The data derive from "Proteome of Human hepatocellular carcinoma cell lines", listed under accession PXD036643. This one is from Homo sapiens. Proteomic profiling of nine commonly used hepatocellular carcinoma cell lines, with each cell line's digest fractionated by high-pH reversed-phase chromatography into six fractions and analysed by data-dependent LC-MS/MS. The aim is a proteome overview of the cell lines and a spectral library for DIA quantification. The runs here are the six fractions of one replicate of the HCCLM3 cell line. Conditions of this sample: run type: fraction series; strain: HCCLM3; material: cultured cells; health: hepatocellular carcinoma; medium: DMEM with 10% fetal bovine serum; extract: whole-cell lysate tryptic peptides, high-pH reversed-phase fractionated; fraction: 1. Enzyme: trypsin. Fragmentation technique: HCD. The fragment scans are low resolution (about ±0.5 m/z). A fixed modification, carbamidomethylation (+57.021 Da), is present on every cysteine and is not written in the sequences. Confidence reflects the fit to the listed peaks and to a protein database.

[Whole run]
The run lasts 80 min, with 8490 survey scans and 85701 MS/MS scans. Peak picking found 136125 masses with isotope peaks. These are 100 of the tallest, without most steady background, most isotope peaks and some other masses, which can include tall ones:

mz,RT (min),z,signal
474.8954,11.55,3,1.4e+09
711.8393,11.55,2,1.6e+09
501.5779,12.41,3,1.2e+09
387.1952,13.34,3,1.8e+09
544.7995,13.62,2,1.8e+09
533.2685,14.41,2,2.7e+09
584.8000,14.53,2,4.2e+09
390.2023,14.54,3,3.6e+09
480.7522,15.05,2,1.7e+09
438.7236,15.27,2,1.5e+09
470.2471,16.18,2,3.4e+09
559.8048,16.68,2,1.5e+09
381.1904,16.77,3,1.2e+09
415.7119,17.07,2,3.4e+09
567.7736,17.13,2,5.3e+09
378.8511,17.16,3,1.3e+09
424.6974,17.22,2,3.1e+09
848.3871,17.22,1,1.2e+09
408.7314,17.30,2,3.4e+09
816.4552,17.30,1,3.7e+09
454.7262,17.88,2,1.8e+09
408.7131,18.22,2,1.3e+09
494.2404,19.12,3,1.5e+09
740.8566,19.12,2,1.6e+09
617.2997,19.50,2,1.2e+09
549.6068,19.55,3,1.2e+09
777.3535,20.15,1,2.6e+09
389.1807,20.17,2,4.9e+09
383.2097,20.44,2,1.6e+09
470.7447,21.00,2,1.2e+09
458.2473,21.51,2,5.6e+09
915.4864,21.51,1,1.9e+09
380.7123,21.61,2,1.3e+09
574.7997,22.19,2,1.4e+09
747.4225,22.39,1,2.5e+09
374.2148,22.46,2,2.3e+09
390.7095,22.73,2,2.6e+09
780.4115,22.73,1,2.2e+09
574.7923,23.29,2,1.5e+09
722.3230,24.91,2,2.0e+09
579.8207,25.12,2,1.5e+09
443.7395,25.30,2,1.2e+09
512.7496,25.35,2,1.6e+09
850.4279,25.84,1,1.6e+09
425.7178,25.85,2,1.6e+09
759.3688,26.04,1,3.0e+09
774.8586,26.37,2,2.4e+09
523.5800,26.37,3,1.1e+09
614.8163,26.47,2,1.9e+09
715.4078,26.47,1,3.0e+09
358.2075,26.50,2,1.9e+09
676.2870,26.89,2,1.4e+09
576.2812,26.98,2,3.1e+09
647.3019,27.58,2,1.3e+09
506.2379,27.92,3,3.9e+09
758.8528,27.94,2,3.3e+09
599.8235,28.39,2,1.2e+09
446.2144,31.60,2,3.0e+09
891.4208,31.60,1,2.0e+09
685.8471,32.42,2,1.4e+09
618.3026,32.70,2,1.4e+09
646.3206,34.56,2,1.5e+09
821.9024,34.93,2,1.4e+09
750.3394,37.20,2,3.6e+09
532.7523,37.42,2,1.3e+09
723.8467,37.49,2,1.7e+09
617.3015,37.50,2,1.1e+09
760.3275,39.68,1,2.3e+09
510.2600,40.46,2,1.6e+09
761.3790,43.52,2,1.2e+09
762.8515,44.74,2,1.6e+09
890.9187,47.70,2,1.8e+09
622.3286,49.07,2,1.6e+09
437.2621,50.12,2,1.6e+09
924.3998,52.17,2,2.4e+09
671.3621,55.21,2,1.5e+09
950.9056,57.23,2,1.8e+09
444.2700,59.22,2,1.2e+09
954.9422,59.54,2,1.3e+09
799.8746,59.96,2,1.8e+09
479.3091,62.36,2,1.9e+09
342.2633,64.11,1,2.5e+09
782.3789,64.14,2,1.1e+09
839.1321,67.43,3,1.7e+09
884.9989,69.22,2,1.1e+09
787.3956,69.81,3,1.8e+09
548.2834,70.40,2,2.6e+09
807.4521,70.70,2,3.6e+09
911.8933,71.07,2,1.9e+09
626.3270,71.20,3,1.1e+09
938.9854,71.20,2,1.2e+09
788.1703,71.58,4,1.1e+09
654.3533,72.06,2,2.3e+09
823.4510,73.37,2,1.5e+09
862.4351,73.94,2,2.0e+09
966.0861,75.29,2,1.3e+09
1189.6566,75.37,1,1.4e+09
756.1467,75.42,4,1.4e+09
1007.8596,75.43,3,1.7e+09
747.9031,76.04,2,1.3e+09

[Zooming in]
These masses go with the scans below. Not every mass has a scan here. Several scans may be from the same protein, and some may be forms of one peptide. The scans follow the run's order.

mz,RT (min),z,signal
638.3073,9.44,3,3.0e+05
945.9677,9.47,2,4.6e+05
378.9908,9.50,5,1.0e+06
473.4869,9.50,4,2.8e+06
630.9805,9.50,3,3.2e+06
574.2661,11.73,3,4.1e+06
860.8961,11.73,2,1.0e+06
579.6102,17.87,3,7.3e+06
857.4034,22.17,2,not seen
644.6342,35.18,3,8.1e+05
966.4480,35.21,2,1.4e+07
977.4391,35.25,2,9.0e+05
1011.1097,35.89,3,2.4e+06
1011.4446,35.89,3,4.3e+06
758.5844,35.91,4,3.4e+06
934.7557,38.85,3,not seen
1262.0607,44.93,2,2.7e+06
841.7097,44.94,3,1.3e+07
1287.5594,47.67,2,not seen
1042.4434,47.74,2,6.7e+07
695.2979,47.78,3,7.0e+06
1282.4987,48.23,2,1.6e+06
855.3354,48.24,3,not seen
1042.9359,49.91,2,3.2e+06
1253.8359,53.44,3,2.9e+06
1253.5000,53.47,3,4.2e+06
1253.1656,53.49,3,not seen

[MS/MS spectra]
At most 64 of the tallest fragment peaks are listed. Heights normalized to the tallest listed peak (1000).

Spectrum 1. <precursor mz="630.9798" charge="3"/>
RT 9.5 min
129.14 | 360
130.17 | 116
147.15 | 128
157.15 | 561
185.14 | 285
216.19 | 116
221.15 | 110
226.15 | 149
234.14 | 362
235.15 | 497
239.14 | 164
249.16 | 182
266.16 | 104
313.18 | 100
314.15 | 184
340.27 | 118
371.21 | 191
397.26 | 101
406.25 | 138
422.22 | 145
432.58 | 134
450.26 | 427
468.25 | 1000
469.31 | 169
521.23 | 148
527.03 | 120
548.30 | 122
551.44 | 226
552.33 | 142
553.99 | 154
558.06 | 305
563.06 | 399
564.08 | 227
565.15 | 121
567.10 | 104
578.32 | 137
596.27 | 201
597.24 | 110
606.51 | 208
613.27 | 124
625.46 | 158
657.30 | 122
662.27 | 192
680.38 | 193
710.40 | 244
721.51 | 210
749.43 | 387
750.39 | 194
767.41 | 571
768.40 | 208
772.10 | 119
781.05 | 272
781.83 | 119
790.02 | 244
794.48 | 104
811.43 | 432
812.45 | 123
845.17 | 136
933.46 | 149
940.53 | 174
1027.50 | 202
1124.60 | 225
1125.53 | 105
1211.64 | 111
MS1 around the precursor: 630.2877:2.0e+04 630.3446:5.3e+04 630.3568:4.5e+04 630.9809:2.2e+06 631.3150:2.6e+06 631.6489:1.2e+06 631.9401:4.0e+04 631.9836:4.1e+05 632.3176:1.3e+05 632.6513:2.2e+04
Assignments: 147.15 -> y1+ | 234.14 -> y2+ | 371.21 -> y3+ | 468.25 -> y4+ | 596.27 -> y5+ | 710.40 -> y6+ | 811.43 -> y7+ | 406.25 -> y7++ | 940.53 -> y8+ | 1027.50 -> y9+ | 1124.60 -> y10+ | 563.06 -> y10++ | 1211.64 -> y11+ | 606.51 -> y11++ | 721.51 -> y13++ | 790.02 -> y14++ | 185.14 -> b2+ | 313.18 -> b3+ | 450.26 -> b4+ | 551.44 -> b5+ | 680.38 -> b6+ | 767.41 -> b7+ | 129.14 -> y1-H2O+ | 216.19 -> y2-H2O+ | 578.32 -> y5-H2O+ | 781.05 -> y14-H2O++ | 749.43 -> b7-H2O+ | 933.46 -> b9-H2O+ | 157.15 -> a2+ | 422.22 -> a4+ | 469.31 -> y4+ 13C | 768.40 -> b7+ 13C | 812.45 -> y7+ 13C | 1125.53 -> y10+ 13C
Call: ALQHTESPSETNKPHSK, almost certain, 99%

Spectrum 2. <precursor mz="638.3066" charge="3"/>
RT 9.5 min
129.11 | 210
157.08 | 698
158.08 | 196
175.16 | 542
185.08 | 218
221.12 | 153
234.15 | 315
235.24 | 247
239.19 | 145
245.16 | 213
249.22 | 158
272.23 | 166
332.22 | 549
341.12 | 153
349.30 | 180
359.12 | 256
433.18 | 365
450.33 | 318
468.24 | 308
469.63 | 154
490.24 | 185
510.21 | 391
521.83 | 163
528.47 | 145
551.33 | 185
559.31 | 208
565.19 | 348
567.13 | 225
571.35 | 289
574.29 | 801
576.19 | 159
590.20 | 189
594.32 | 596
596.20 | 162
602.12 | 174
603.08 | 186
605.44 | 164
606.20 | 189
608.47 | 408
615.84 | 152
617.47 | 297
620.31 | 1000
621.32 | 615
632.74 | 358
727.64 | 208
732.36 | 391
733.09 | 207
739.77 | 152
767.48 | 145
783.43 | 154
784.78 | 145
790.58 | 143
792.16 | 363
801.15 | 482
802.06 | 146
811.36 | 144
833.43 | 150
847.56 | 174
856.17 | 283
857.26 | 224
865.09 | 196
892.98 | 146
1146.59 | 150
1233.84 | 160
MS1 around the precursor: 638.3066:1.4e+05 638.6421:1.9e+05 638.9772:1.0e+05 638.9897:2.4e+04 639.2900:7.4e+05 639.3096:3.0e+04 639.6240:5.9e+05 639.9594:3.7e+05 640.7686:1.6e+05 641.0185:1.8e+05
Relative to scan 1, the neutral mass is about 21.98 Da heavier. Recurring here: scan 1's b2+, b4+, b5+, b7+, y2+, y4+, y5+ and y7+. Shifted by that mass, divided by the ion's charge: that scan's y10+ to 1146.59, y11++ to 617.47, y13++ to 732.36, y14++ to 801.15.
Assignments: 234.15 -> y2+ | 468.24 -> y4+ | 596.20 -> y5+ | 811.36 -> y7+ | 1146.59 -> y10+ | 617.47 -> y11++ | 732.36 -> y13++ | 801.15 -> y14++ | 865.09 -> y15++ | 185.08 -> b2+ | 450.33 -> b4+ | 551.33 -> b5+ | 767.48 -> b7+ | 129.11 -> y1-H2O+ | 157.08 -> a2+ | 433.18 -> b8++ or b4-NH3+ | 632.74 -> prec-H2O+++
Call: ALQHTESPSETNKPHSK, carrying a sodium ion in place of a proton (+21.982 Da) at an undetermined site, highly likely, 90%

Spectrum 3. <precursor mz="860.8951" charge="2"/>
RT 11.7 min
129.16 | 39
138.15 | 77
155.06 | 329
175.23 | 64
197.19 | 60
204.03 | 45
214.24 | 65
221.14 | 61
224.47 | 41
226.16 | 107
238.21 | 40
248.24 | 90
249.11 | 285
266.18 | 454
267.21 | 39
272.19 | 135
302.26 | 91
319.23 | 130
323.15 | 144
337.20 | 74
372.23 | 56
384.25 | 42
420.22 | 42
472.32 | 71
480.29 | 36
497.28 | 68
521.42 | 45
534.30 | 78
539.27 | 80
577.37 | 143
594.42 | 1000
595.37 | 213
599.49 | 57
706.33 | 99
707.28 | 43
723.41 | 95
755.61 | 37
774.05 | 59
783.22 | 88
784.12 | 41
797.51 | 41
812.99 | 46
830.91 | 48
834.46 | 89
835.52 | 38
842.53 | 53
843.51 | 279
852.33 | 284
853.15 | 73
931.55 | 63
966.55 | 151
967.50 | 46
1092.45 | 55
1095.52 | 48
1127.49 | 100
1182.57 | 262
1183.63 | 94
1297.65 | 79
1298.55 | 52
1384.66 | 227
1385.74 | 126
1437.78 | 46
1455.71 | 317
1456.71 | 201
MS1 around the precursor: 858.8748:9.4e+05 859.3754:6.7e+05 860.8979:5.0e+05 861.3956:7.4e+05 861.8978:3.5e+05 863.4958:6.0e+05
Assignments: 175.23 -> y1+ | 272.19 -> y2+ | 497.28 -> y4+ | 594.42 -> y5+ | 723.41 -> y6+ | 966.55 -> y8+ | 1095.52 -> y9+ | 1182.57 -> y10+ | 1297.65 -> y11+ | 1384.66 -> y12+ | 1455.71 -> y13+ | 266.18 -> b2+ | 337.20 -> b3+ | 539.27 -> b5+ | 1127.49 -> b10+ | 480.29 -> y4-NH3+ | 577.37 -> y5-NH3+ | 706.33 -> y6-NH3+ | 834.46 -> y7-H2O+ | 1437.78 -> y13-H2O+ | 248.24 -> b2-H2O+ | 249.11 -> b2-NH3+ | 319.23 -> b3-H2O+ | 238.21 -> a2+ | 595.37 -> y5+ 13C | 707.28 -> y6-NH3+ 13C | 967.50 -> y8+ 13C | 1183.63 -> y10+ 13C | 1298.55 -> y11+ 13C | 1385.74 -> y12+ 13C | 1456.71 -> y13+ 13C
Call: HQASDSENEEPPKPR, almost certain, 99%

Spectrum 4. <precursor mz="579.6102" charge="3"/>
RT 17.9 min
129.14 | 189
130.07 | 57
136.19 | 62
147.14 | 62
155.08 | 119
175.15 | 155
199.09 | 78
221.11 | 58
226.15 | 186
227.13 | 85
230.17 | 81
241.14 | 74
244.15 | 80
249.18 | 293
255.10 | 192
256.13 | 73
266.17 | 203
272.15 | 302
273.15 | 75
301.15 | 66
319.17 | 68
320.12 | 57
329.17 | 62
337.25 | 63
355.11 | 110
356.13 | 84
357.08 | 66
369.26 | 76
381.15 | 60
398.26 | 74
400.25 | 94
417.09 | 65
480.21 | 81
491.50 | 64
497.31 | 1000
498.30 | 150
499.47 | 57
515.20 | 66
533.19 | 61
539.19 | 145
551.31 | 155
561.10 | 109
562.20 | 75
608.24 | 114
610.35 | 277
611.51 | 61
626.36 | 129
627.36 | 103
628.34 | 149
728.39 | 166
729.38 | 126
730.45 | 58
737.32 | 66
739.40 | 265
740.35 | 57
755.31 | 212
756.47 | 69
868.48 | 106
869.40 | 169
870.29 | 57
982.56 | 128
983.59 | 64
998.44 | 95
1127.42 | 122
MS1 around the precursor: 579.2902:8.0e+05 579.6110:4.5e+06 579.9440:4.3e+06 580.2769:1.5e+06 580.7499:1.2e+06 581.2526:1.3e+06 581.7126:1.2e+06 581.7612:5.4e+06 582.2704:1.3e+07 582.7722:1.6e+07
Assignments: 175.15 -> y1+ | 272.15 -> y2+ | 400.25 -> y3+ | 497.31 -> y4+ | 610.35 -> y5+ | 739.40 -> y6+ | 868.48 -> y7+ | 982.56 -> y8+ | 266.17 -> b2+ | 337.25 -> b3+ | 539.19 -> b5+ | 626.36 -> b6+ | 755.31 -> b7+ | 869.40 -> b8+ | 998.44 -> b9+ | 1127.42 -> b10+ | 255.10 -> y2-NH3+ | 480.21 -> y4-NH3+ | 319.17 -> b3-H2O+ | 608.24 -> b6-H2O+ | 737.32 -> b7-H2O+ | 369.26 -> b7-H2O++ | 249.18 -> y4++ or b2-NH3+ | 498.30 -> y4+ 13C | 611.51 -> y5+ 13C | 740.35 -> y6+ 13C | 756.47 -> b7+ 13C | 870.29 -> b8+ 13C | 983.59 -> y8+ 13C
Call: HQASDSENEELPKPR, almost certain, 99%

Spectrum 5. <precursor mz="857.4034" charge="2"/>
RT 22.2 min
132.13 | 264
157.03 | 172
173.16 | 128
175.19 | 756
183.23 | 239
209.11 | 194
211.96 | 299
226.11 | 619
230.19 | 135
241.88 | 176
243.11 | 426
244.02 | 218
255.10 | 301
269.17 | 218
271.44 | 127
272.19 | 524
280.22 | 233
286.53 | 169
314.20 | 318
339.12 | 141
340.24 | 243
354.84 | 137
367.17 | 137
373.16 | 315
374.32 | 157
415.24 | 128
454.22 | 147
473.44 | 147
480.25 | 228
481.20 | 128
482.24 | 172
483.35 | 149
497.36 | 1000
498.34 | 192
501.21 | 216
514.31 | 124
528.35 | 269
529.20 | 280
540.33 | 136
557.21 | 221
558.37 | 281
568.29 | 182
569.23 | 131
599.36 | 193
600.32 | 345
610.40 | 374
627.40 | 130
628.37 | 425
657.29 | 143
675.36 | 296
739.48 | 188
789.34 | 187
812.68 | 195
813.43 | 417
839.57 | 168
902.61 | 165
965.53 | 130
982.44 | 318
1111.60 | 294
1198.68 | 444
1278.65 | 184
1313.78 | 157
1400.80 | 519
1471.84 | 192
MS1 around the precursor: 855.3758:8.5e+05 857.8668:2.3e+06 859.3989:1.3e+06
Assignments: 175.19 -> y1+ | 272.19 -> y2+ | 497.36 -> y4+ | 610.40 -> y5+ | 739.48 -> y6+ | 982.44 -> y8+ | 1111.60 -> y9+ | 1198.68 -> y10+ | 1313.78 -> y11+ | 657.29 -> y11++ | 1400.80 -> y12+ | 1471.84 -> y13+ | 243.11 -> b2+ | 314.20 -> b3+ | 480.25 -> y4-NH3+ | 965.53 -> y8-NH3+ | 226.11 -> b2-NH3+ | 498.34 -> y4+ 13C
Call: NQASDSENEELPKPR, almost certain, 99%

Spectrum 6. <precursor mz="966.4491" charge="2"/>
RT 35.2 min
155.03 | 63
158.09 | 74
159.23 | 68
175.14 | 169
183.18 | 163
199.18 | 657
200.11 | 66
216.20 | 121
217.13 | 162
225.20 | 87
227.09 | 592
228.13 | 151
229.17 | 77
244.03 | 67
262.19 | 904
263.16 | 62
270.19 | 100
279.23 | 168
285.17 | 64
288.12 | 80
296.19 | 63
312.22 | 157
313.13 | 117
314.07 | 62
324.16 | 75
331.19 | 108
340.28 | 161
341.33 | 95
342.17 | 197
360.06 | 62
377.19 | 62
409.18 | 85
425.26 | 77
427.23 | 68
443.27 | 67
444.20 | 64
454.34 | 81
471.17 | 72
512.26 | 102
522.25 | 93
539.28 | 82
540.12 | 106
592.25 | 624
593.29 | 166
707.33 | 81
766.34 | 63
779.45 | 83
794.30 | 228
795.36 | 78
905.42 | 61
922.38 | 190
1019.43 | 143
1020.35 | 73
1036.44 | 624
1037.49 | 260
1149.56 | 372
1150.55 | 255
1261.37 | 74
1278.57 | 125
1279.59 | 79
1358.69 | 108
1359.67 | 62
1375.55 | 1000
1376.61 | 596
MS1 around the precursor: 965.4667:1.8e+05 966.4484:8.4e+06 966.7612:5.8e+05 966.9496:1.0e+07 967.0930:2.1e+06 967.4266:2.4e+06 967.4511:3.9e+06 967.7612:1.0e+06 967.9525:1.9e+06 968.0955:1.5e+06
Assignments: 175.14 -> y1+ | 262.19 -> y2+ | 377.19 -> y3+ | 592.25 -> y5+ | 707.33 -> y6+ | 794.30 -> y7+ | 922.38 -> y8+ | 1036.44 -> y9+ | 1149.56 -> y10+ | 1278.57 -> y11+ | 1375.55 -> y12+ | 227.09 -> b2+ | 342.17 -> b3+ | 443.27 -> b4+ | 158.09 -> y1-NH3+ | 360.06 -> y3-NH3+ | 905.42 -> y8-NH3+ | 1019.43 -> y9-NH3+ | 324.16 -> b3-H2O+ | 425.26 -> b4-H2O+ | 539.28 -> b5-H2O+ | 540.12 -> b5-NH3+ | 766.34 -> b7-NH3+ | 199.18 -> a2+ | 593.29 -> y5+ 13C | 795.36 -> y7+ 13C | 1020.35 -> y9-NH3+ 13C | 1037.49 -> y9+ 13C | 1150.55 -> y10+ 13C | 1279.59 -> y11+ 13C | 1376.61 -> y12+ 13C
Call: LLDTNPEINQSDSQDSR, almost certain, 99%

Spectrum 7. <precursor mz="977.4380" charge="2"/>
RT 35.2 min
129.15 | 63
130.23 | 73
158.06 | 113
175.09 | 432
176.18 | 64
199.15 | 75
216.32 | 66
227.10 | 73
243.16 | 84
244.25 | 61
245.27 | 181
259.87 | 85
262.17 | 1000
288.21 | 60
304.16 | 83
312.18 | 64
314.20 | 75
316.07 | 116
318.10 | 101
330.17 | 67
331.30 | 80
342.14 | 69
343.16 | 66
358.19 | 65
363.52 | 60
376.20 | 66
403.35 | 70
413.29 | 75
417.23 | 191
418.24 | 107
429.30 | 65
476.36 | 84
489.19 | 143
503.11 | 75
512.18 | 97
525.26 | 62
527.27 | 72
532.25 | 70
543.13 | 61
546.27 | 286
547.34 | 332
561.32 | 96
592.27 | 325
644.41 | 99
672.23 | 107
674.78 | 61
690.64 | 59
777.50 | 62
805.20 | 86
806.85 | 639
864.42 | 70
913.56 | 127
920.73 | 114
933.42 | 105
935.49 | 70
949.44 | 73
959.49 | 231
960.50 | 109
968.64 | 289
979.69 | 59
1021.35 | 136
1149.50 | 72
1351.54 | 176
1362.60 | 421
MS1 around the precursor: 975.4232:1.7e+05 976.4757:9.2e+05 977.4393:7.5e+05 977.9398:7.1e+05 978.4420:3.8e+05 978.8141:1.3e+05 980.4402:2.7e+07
Assignments: 175.09 -> y1+ | 262.17 -> y2+ | 592.27 -> y5+ | 1149.50 -> y10+ | 806.85 -> y14++ | 864.42 -> y15++ | 227.10 -> b2+ | 342.14 -> b3+ | 805.20 -> b7+ | 1362.60 -> b12+ | 158.06 -> y1-NH3+ | 199.15 -> a2+ | 314.20 -> a3+ | 968.64 -> prec-H2O++
Call: LLDTNPEINQSDSQDSR with a sodium ion in place of a proton (+21.982 Da) (unlocalised), about even, 40%

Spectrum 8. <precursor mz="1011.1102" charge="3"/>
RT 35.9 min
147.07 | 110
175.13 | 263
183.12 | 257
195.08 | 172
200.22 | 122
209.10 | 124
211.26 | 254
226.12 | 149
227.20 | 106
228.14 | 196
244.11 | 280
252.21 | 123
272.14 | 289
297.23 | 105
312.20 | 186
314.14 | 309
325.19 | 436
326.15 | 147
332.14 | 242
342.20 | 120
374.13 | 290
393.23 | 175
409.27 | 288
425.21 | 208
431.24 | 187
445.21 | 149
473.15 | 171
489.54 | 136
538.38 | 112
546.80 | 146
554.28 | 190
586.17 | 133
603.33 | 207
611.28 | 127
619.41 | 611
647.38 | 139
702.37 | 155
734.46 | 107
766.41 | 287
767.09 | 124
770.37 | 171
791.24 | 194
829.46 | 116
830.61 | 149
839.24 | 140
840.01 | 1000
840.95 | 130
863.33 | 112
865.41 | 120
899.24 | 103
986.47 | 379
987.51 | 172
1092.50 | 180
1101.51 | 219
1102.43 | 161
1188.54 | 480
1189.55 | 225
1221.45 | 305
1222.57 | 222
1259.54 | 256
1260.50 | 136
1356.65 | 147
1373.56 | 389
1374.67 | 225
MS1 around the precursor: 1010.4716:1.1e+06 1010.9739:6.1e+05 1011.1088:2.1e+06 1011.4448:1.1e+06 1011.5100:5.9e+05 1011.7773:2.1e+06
Assignments: 175.13 -> y1+ | 312.20 -> y2+ | 425.21 -> y3+ | 554.28 -> y4+ | 342.20 -> y5++ | 770.37 -> y6+ | 986.47 -> y8+ | 1101.51 -> y9+ | 1188.54 -> y10+ | 1259.54 -> y11+ | 1373.56 -> y12+ | 195.08 -> b2+ | 332.14 -> b3+ | 431.24 -> b4+ | 734.46 -> b7+ | 863.33 -> b8+ | 1092.50 -> b10+ | 546.80 -> b10++ | 1221.45 -> b11+ | 611.28 -> b11++ | 314.14 -> b3-H2O+ | 647.38 -> b6+ or y17+++ | 987.51 -> y8+ 13C | 1102.43 -> y9+ 13C | 1189.55 -> y10+ 13C | 1222.57 -> b11+ 13C | 1260.50 -> y11+ 13C | 1374.67 -> y12+ 13C
Call: GHHVTDSENDEPLNLNASDSESEELHR, almost certain, 99%

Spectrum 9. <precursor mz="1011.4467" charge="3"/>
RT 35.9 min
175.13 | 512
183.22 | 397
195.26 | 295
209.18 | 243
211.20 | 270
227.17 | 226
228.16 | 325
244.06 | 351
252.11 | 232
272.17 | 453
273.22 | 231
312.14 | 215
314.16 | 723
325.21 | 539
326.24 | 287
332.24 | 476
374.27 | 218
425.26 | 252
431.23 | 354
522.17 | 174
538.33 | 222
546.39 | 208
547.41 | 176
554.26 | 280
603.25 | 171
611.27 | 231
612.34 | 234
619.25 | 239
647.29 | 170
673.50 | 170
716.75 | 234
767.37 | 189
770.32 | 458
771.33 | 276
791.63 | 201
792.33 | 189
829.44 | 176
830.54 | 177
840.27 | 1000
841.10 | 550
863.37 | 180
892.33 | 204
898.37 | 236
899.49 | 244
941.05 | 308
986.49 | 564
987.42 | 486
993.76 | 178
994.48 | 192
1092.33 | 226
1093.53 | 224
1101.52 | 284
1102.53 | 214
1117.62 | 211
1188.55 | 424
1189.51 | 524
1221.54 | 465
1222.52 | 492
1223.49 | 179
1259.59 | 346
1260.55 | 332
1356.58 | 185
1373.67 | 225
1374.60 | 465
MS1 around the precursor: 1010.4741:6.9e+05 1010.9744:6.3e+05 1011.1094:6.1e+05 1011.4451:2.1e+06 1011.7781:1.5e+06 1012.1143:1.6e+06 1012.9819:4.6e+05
Assignments: 175.13 -> y1+ | 312.14 -> y2+ | 425.26 -> y3+ | 554.26 -> y4+ | 770.32 -> y6+ | 899.49 -> y7+ | 986.49 -> y8+ | 1101.52 -> y9+ | 1188.55 -> y10+ | 1259.59 -> y11+ | 1373.67 -> y12+ | 195.26 -> b2+ | 332.24 -> b3+ | 431.23 -> b4+ | 647.29 -> b6+ | 863.37 -> b8+ | 1092.33 -> b10+ | 1221.54 -> b11+ | 611.27 -> b11++ | 716.75 -> b13++ | 1356.58 -> y12-NH3+ | 314.16 -> b3-H2O+ | 771.33 -> y6+ 13C | 1102.53 -> y9+ 13C | 1260.55 -> y11+ 13C
Call: GHHVTDSENDEPLNLNASDSESEELHR via the M+1 peak, almost certain, 98%

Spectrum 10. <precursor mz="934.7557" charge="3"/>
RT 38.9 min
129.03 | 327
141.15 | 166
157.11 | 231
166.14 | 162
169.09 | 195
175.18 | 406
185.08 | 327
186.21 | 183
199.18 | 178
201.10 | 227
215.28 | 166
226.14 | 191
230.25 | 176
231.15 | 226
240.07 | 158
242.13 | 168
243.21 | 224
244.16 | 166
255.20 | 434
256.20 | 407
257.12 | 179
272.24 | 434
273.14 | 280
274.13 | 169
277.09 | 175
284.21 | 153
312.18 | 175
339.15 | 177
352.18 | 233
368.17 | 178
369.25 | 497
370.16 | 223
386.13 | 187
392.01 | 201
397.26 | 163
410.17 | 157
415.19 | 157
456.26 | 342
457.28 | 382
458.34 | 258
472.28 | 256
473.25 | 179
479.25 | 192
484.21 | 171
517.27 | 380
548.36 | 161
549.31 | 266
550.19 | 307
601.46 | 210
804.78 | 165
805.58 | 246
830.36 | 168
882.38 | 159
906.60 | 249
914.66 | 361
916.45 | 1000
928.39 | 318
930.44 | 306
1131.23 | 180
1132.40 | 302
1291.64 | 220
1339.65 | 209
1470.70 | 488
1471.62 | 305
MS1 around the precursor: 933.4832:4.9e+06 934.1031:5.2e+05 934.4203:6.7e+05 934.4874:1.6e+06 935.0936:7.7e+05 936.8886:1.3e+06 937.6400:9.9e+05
Assignments: 175.18 -> y1+ | 272.24 -> y2+ | 369.25 -> y3+ | 930.44 -> y8+ | 1132.40 -> y10+ | 1470.70 -> y13+ | 185.08 -> b2+ | 255.20 -> y2-NH3+ | 352.18 -> y3-NH3+ | 517.27 -> a6+ | 157.11 -> a2+ or y1-H2O+ | 928.39 -> prec-H2O+++ | 1471.62 -> y13+ 13C
Call: SPASDSETEDALKPQISDSESEEPPR via the M+1 peak, highly likely, 90%

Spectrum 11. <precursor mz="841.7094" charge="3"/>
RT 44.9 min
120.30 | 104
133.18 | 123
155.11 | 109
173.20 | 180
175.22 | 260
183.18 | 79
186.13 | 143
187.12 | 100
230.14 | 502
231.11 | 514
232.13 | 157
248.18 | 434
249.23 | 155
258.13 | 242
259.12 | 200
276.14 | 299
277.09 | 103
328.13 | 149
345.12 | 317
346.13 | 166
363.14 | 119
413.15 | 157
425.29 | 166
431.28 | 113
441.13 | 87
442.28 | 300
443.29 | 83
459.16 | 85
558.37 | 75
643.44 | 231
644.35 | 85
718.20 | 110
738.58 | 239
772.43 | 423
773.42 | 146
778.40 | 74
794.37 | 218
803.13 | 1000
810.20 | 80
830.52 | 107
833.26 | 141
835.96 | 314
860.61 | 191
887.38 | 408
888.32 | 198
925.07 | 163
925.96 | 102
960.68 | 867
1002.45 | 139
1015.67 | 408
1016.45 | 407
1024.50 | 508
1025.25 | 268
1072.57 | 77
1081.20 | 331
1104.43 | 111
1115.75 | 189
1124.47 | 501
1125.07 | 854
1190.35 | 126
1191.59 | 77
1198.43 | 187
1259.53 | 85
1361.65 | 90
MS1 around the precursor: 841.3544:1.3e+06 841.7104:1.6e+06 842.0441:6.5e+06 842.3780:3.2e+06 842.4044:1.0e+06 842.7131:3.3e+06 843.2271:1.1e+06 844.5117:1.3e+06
Assignments: 175.22 -> y1+ | 232.13 -> y2+ | 442.28 -> y4+ | 643.44 -> y6+ | 772.43 -> y7+ | 887.38 -> y8+ | 1002.45 -> y9+ | 738.58 -> y13++ | 803.13 -> y14++ | 860.61 -> y15++ | 925.07 -> y16++ | 960.68 -> y17++ | 1024.50 -> y18++ | 1081.20 -> y19++ | 1124.47 -> y20++ | 1198.43 -> y21++ | 276.14 -> b2+ | 363.14 -> b3+ | 328.13 -> y3-NH3+ | 425.29 -> y4-NH3+ | 258.13 -> b2-H2O+ | 459.16 -> b4-NH3+ | 248.18 -> a2+ | 345.12 -> y3+ or b3-H2O+ | 835.96 -> prec-H2O+++ | 443.29 -> y4+ 13C | 644.35 -> y6+ 13C | 773.42 -> y7+ 13C | 888.32 -> y8+ 13C
Call: QFSIQAEDERESTDDESNPLGR, almost certain, 99%

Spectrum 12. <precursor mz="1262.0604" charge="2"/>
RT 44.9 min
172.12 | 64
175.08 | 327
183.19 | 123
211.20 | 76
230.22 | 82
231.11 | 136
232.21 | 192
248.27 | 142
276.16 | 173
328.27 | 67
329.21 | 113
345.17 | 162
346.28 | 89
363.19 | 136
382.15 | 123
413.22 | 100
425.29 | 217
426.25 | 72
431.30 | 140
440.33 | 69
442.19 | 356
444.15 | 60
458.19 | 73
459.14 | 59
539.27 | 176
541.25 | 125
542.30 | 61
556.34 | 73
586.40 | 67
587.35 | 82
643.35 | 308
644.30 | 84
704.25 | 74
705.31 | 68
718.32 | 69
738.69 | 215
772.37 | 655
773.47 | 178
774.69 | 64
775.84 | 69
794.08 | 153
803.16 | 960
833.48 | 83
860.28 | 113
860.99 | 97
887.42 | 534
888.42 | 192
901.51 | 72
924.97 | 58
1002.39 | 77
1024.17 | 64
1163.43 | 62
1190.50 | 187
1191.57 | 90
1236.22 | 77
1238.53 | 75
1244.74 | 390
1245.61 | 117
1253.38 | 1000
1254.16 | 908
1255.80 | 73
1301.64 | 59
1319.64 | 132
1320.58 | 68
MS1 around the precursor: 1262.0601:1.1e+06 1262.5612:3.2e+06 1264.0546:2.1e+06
Same neutral mass as scan 11, in a different charge state and at about the same time. Shared peaks include scan 11's y4+, y6+, y7+, y8+, y9+, y14++, y15++ and y16++.
Assignments: 175.08 -> y1+ | 232.21 -> y2+ | 442.19 -> y4+ | 556.34 -> y5+ | 643.35 -> y6+ | 772.37 -> y7+ | 887.42 -> y8+ | 1002.39 -> y9+ | 1190.50 -> y11+ | 1319.64 -> y12+ | 803.16 -> y14++ | 860.28 -> y15++ | 924.97 -> y16++ | 276.16 -> b2+ | 363.19 -> b3+ | 328.27 -> y3-NH3+ | 425.29 -> y4-NH3+ | 539.27 -> y5-NH3+ | 1301.64 -> y12-H2O+ | 794.08 -> y14-H2O++ | 458.19 -> b4-H2O+ | 586.40 -> b5-H2O+ | 587.35 -> b5-NH3+ | 901.51 -> b8-H2O+ | 248.27 -> a2+ | 345.17 -> y3+ or b3-H2O+ | 1253.38 -> prec-H2O++ | 426.25 -> y4-NH3+ 13C | 644.30 -> y6+ 13C | 773.47 -> y7+ 13C | 888.42 -> y8+ 13C | 1191.57 -> y11+ 13C | 1320.58 -> y12+ 13C
Call: QFSIQAEDERESTDDESNPLGR, almost certain, 99%

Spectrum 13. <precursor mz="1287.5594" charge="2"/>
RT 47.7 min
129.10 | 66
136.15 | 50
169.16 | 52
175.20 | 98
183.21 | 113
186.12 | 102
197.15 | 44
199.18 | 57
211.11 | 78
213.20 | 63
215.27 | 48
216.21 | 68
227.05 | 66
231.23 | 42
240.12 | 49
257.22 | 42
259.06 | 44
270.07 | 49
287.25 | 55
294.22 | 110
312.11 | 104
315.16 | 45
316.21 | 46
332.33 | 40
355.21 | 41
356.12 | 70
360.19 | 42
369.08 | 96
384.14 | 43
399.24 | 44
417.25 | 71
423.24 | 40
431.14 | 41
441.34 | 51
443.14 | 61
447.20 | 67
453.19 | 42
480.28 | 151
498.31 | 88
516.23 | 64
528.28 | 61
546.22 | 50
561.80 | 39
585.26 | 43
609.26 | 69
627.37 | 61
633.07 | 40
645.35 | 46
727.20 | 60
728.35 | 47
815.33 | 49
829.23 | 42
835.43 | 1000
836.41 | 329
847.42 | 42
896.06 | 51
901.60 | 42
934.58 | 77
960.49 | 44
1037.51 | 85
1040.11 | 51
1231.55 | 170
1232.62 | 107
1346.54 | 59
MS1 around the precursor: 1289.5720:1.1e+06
Assignments: 175.20 -> y1+ | 609.26 -> y5+ | 835.43 -> y7+ | 1037.51 -> y9+ | 1231.55 -> y11+ | 1346.54 -> y12+ | 896.06 -> y16++ | 186.12 -> b2+ | 287.25 -> b3+ | 384.14 -> b4+ | 169.16 -> b2-NH3+ | 270.07 -> b3-NH3+ | 480.28 -> y4+ or b5-NH3+ | 836.41 -> y7+ 13C | 1232.62 -> y11+ 13C
Call: GQTPLTEGSEDLDGHSDPEESFAR, almost certain, 99%

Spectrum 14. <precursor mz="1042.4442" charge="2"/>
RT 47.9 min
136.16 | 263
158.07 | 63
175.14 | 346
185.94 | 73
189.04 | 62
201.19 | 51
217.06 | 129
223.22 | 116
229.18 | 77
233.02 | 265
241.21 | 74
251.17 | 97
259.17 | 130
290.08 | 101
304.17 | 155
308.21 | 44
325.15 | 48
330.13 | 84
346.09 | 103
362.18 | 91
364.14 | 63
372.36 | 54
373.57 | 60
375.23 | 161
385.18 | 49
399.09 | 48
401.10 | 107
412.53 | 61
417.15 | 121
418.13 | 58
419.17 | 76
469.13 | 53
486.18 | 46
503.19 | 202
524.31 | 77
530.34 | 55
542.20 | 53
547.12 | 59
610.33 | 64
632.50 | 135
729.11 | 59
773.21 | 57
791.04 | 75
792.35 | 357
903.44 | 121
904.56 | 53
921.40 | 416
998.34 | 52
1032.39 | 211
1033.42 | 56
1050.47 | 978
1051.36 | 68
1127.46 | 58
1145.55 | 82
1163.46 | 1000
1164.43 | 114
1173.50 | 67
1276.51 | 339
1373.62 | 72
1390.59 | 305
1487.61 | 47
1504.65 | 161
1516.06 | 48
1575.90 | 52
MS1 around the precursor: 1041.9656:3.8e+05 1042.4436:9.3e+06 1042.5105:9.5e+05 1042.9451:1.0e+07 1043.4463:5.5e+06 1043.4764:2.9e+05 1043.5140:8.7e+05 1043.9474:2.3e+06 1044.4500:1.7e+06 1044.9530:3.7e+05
Assignments: 175.14 -> y1+ | 304.17 -> y2+ | 375.23 -> y3+ | 503.19 -> y4+ | 632.50 -> y5+ | 792.35 -> y6+ | 1050.47 -> y8+ | 1163.46 -> y9+ | 1276.51 -> y10+ | 1390.59 -> y11+ | 1504.65 -> y12+ | 251.17 -> b2+ | 158.07 -> y1-NH3+ | 486.18 -> y4-NH3+ | 1032.39 -> y8-H2O+ | 1373.62 -> y11-NH3+ | 1487.61 -> y12-NH3+ | 233.02 -> b2-H2O+ | 362.18 -> b3-H2O+ | 1145.55 -> b10-H2O+ | 223.22 -> a2+ | 903.44 -> b8-H2O+ or y7-H2O+ | 921.40 -> y7+ or b8+ | 1051.36 -> y8+ 13C | 1164.43 -> y9+ 13C
Call: YSEEANNLIEECEQAER, almost certain, 99%

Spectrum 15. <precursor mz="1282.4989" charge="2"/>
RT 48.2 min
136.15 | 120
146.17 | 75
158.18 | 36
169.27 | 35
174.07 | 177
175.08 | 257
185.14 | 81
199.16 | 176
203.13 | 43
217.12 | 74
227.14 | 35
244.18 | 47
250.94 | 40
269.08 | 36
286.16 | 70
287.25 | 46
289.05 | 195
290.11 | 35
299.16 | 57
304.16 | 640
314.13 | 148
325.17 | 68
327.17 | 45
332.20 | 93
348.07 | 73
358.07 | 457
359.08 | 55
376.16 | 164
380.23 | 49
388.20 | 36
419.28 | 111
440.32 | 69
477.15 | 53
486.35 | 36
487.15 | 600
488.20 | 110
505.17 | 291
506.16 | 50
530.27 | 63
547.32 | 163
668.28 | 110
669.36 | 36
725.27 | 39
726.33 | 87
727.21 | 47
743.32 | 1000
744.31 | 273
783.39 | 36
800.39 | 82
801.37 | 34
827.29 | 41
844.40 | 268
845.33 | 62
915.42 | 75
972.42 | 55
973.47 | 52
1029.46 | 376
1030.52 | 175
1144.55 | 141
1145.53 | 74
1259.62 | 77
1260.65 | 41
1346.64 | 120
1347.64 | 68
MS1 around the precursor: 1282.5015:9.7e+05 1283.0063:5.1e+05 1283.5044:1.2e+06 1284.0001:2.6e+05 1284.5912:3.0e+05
Assignments: 175.08 -> y1+ | 304.16 -> y2+ | 419.28 -> y3+ | 547.32 -> y4+ | 743.32 -> y6+ | 844.40 -> y7+ | 915.42 -> y8+ | 972.42 -> y9+ | 1029.46 -> y10+ | 1144.55 -> y11+ | 1259.62 -> y12+ | 1346.64 -> y13+ | 174.07 -> b1+ | 289.05 -> b2+ | 376.16 -> b3+ | 505.17 -> b4+ | 668.28 -> b5+ | 158.18 -> y1-NH3+ | 286.16 -> y2-H2O+ | 530.27 -> y4-NH3+ | 725.27 -> y6-H2O+ | 726.33 -> y6-NH3+ | 358.07 -> b3-H2O+ | 487.15 -> b4-H2O+ | 146.17 -> a1+ | 348.07 -> a3+ | 477.15 -> a4+ | 136.15 -> imm Y | 488.20 -> b4-H2O+ 13C | 506.16 -> b4+ 13C | 669.36 -> b5+ 13C | 727.21 -> y6-NH3+ 13C | 744.31 -> y6+ 13C | 845.33 -> y7+ 13C | 1030.52 -> y10+ 13C | 1145.53 -> y11+ 13C | 1260.65 -> y12+ 13C | 1347.64 -> y13+ 13C
Call: [+42.0106]-MDSEYYSGDQSDDGGATPVQDER, almost certain, 99%

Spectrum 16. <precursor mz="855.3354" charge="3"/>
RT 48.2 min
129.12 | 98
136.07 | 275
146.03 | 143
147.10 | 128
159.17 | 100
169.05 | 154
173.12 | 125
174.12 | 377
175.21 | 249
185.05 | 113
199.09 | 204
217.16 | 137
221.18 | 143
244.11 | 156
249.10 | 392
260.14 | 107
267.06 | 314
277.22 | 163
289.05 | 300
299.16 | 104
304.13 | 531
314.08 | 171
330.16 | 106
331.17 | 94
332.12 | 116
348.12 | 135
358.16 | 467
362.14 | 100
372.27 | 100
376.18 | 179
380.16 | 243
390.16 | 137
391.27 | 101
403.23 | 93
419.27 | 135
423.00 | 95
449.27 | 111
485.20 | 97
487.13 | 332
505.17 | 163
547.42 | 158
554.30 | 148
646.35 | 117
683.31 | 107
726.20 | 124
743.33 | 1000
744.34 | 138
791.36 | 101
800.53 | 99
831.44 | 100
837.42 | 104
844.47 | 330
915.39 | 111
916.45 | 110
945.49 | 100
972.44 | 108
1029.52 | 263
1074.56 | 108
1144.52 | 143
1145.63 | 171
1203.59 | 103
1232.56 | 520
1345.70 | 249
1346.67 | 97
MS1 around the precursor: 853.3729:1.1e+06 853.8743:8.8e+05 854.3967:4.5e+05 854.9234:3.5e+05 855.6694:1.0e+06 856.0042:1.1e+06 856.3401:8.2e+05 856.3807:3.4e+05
The same neutral mass as scan 15, at another charge and at about the same time. Recurring here: scan 15's y3+, y4+, y6+, y7+, y8+, y9+, y10+ and y11+.
Assignments: 304.13 -> y2+ | 419.27 -> y3+ | 547.42 -> y4+ | 646.35 -> y5+ | 743.33 -> y6+ | 372.27 -> y6++ | 844.47 -> y7+ | 915.39 -> y8+ | 972.44 -> y9+ | 1029.52 -> y10+ | 1144.52 -> y11+ | 174.12 -> b1+ | 289.05 -> b2+ | 376.18 -> b3+ | 505.17 -> b4+ | 831.44 -> b6+ | 358.16 -> b3-H2O+ | 146.03 -> a1+ | 348.12 -> a3+ | 487.13 -> b4-H2O+ or y9++ | 136.07 -> imm Y | 744.34 -> y6+ 13C
Call: [+42.0106]-MDSEYYSGDQSDDGGATPVQDER, almost certain, 99%

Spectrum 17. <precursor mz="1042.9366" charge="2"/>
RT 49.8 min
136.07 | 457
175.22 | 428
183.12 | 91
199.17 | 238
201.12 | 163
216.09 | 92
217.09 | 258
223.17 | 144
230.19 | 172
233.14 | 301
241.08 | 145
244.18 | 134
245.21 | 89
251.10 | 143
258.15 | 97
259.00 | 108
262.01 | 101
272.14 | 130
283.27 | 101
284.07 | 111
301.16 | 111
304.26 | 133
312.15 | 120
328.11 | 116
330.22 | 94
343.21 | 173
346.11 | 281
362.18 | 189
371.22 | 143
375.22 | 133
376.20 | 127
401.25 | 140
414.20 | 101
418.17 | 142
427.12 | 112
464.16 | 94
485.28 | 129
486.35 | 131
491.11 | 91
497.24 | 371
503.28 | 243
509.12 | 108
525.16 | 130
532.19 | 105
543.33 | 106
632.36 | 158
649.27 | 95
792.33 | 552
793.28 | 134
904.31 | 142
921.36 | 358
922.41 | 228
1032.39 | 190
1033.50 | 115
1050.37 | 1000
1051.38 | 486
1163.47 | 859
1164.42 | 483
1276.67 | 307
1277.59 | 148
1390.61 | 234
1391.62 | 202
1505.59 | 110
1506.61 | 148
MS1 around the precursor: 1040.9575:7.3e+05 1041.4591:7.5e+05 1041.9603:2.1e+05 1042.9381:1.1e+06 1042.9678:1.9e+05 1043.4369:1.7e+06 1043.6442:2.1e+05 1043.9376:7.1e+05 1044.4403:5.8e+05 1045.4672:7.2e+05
Relative to scan 14, the neutral mass is about 0.98 Da heavier. The peaks in common include that scan's y3+, y4+, y5+, y6+, y8+, y9+, y10+ and y11+.
Assignments: 175.22 -> y1+ | 304.26 -> y2+ | 375.22 -> y3+ | 503.28 -> y4+ | 632.36 -> y5+ | 792.33 -> y6+ | 921.36 -> y7+ | 1050.37 -> y8+ | 1163.47 -> y9+ | 1276.67 -> y10+ | 1390.61 -> y11+ | 1505.59 -> y12+ | 251.10 -> b2+ | 509.12 -> b4+ | 922.41 -> b8+ | 485.28 -> y4-H2O+ | 1032.39 -> y8-H2O+ | 233.14 -> b2-H2O+ | 362.18 -> b3-H2O+ | 491.11 -> b4-H2O+ | 223.17 -> a2+ | 904.31 -> y7-NH3+ or b8-H2O+ | 793.28 -> y6+ 13C | 1033.50 -> y8-H2O+ 13C | 1051.38 -> y8+ 13C | 1277.59 -> y10+ 13C | 1391.62 -> y11+ 13C
Call: YSEEAN[+0.9840]NLIEECEQAER, about even, 55% / YSEEANN[+0.9840]LIEECEQAER, less likely, 35%
The peaks do not settle the modification site.

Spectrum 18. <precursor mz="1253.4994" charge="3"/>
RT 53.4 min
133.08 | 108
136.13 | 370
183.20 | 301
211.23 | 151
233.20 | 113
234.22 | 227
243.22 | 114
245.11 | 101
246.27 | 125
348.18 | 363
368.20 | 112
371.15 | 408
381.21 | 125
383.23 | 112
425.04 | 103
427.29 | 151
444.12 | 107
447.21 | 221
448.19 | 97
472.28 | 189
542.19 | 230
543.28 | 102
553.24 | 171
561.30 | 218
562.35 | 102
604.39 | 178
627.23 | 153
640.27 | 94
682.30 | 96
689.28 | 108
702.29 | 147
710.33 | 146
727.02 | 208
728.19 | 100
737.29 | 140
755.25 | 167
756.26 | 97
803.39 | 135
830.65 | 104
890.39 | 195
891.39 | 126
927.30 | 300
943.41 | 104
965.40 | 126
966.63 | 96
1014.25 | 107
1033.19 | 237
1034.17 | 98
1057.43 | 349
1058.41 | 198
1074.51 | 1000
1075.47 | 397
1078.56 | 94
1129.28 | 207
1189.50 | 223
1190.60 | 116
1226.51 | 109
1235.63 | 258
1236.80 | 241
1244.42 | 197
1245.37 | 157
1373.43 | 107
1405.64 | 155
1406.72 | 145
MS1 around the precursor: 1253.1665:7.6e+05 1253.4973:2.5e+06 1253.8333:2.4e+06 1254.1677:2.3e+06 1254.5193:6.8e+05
Assignments: 234.22 -> y2+ | 348.18 -> y3+ | 447.21 -> y4+ | 561.30 -> y5+ | 689.28 -> y6+ | 803.39 -> y7+ | 890.39 -> y8+ | 1074.51 -> y10+ | 1189.50 -> y11+ | 1405.64 -> y13+ | 381.21 -> b4+ | 553.24 -> b6+ | 640.27 -> b7+ | 755.25 -> b8+ | 927.30 -> b10+ | 1014.25 -> b11+ | 1129.28 -> b12+ | 1244.42 -> b13+ | 1373.43 -> b14+ | 1057.43 -> y10-NH3+ | 737.29 -> b8-H2O+ | 136.13 -> imm Y | 562.35 -> y5+ 13C | 756.26 -> b8+ 13C | 891.39 -> y8+ 13C | 1058.41 -> y10-NH3+ 13C | 1075.47 -> y10+ 13C | 1190.60 -> y11+ 13C | 1245.37 -> b13+ 13C | 1406.72 -> y13+ 13C
Call: AGHDGDSDGDSDDEEGYFICPITDDPSSNQNVNSK via the M+1 peak, highly likely, 90%

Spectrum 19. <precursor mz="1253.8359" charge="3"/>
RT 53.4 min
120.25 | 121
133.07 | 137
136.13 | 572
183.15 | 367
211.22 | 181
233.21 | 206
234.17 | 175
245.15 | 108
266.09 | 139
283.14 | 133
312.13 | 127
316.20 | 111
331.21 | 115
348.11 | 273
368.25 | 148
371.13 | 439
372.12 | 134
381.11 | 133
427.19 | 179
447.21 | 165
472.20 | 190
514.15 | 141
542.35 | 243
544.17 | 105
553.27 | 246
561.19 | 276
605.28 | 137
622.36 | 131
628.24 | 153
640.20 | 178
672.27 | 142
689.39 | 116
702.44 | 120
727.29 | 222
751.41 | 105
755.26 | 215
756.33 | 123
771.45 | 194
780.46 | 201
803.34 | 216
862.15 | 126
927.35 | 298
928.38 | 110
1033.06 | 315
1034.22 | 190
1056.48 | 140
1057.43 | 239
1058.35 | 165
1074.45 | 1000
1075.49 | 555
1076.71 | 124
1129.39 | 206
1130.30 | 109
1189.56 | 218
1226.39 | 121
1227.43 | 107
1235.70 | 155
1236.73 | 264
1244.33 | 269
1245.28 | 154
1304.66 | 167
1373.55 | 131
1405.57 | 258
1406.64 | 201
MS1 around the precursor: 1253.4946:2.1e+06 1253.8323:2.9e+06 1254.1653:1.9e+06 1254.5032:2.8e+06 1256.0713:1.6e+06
Assignments: 348.11 -> y3+ | 447.21 -> y4+ | 561.19 -> y5+ | 689.39 -> y6+ | 803.34 -> y7+ | 1074.45 -> y10+ | 1189.56 -> y11+ | 1304.66 -> y12+ | 1405.57 -> y13+ | 266.09 -> b3+ | 381.11 -> b4+ | 553.27 -> b6+ | 640.20 -> b7+ | 755.26 -> b8+ | 927.35 -> b10+ | 1129.39 -> b12+ | 1244.33 -> b13+ | 780.46 -> b16++ | 672.27 -> y6-NH3+ | 1056.48 -> y10-H2O+ | 1057.43 -> y10-NH3+ | 1226.39 -> b13-H2O+ | 136.13 -> imm Y | 756.33 -> b8+ 13C | 928.38 -> b10+ 13C | 1058.35 -> y10-NH3+ 13C | 1075.49 -> y10+ 13C | 1130.30 -> b12+ 13C | 1245.28 -> b13+ 13C | 1406.64 -> y13+ 13C
Call: AGHDGDSDGDSDDEEGYFICPITDDPSSNQNVNSK via the M+2 peak, almost certain, 99%

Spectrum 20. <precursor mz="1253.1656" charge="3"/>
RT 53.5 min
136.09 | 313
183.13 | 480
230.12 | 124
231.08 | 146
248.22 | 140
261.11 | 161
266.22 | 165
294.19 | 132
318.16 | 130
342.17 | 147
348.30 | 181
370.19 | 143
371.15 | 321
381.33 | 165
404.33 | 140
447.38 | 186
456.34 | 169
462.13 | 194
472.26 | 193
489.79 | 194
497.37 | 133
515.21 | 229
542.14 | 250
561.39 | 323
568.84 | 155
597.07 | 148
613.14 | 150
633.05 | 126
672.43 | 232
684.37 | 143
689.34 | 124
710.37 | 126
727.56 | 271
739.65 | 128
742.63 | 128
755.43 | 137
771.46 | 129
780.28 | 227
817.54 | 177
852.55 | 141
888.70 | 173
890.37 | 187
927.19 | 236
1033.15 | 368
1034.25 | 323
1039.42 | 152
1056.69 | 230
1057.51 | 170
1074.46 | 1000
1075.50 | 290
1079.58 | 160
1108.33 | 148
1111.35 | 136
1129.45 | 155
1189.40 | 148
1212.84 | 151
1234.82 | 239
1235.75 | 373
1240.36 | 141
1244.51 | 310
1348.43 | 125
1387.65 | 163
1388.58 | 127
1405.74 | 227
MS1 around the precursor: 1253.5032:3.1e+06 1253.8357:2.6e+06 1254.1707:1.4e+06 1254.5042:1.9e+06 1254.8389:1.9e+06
Assignments: 348.30 -> y3+ | 447.38 -> y4+ | 561.39 -> y5+ | 689.34 -> y6+ | 1074.46 -> y10+ | 1405.74 -> y13+ | 888.70 -> y16++ | 266.22 -> b3+ | 381.33 -> b4+ | 755.43 -> b8+ | 1129.45 -> b12+ | 1244.51 -> b13+ | 780.28 -> b16++ | 672.43 -> y6-NH3+ | 1387.65 -> y13-H2O+ | 248.22 -> b3-H2O+ | 1111.35 -> b12-H2O+ or b21-H2O++ | 136.09 -> imm Y | 1075.50 -> y10+ 13C | 1388.58 -> y13-H2O+ 13C
Call: AGHDGDSDGDSDDEEGYFICPITDDPSSNQNVNSK, highly likely, 90%

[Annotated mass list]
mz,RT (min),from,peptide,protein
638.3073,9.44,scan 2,"ALQHTESPSETNKPHSK plus a sodium ion in place of a proton (+21.982 Da), site not determined",TRIP12
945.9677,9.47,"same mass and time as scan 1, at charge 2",ALQHTESPSETNKPHSK,TRIP12
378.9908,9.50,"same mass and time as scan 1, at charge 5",ALQHTESPSETNKPHSK,TRIP12
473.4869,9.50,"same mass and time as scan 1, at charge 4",ALQHTESPSETNKPHSK,TRIP12
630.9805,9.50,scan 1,ALQHTESPSETNKPHSK,TRIP12
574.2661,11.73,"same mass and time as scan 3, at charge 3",HQASDSENEEPPKPR,IWS1
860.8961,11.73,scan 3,HQASDSENEEPPKPR,IWS1
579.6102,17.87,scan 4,HQASDSENEELPKPR,IWS1
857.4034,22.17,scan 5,NQASDSENEELPKPR,IWS1
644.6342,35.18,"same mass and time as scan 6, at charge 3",LLDTNPEINQSDSQDSR,TRIP12
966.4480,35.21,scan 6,LLDTNPEINQSDSQDSR,TRIP12
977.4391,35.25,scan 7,"LLDTNPEINQSDSQDSR plus a sodium ion in place of a proton (+21.982 Da), site not determined (only a guess)","TRIP12, if the peptide is right"
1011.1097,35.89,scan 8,GHHVTDSENDEPLNLNASDSESEELHR,IWS1
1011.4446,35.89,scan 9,GHHVTDSENDEPLNLNASDSESEELHR via the M+1 peak,IWS1
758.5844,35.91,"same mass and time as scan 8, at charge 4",GHHVTDSENDEPLNLNASDSESEELHR,IWS1
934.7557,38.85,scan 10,SPASDSETEDALKPQISDSESEEPPR via the M+1 peak,IWS1
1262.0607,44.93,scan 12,QFSIQAEDERESTDDESNPLGR,TRIP12
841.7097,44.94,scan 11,QFSIQAEDERESTDDESNPLGR,TRIP12
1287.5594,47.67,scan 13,GQTPLTEGSEDLDGHSDPEESFAR,RETREG3
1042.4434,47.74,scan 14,YSEEANNLIEECEQAER,ERO1A
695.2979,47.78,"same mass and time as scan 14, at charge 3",YSEEANNLIEECEQAER,ERO1A
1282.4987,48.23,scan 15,[+42.0106]-MDSEYYSGDQSDDGGATPVQDER,IWS1
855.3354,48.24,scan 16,[+42.0106]-MDSEYYSGDQSDDGGATPVQDER,IWS1
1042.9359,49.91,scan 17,YSEEAN[+0.9840]NLIEECEQAER (site uncertain),ERO1A
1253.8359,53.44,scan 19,AGHDGDSDGDSDDEEGYFICPITDDPSSNQNVNSK via the M+2 peak,EEF2K
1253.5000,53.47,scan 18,AGHDGDSDGDSDDEEGYFICPITDDPSSNQNVNSK via the M+1 peak,EEF2K
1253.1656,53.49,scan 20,AGHDGDSDGDSDDEEGYFICPITDDPSSNQNVNSK,EEF2K

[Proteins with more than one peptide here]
- Scans 1, 2, 6, 11 and 12: 3 peptides of E3 ubiquitin-protein ligase TRIP12 (TRIP12, Q14669). These scans cover residues 94-110, 1365-1386 and 1565-1581 of its 1992 residues. Scan 7 may belong here too.
- Scans 3, 4, 5, 8, 9, 10, 15 and 16: 6 peptides of Protein IWS1 homolog (IWS1, Q96ST2). These scans cover residues 1-23, 63-89, 167-207, 232-246 and 284-298 of its 819 residues.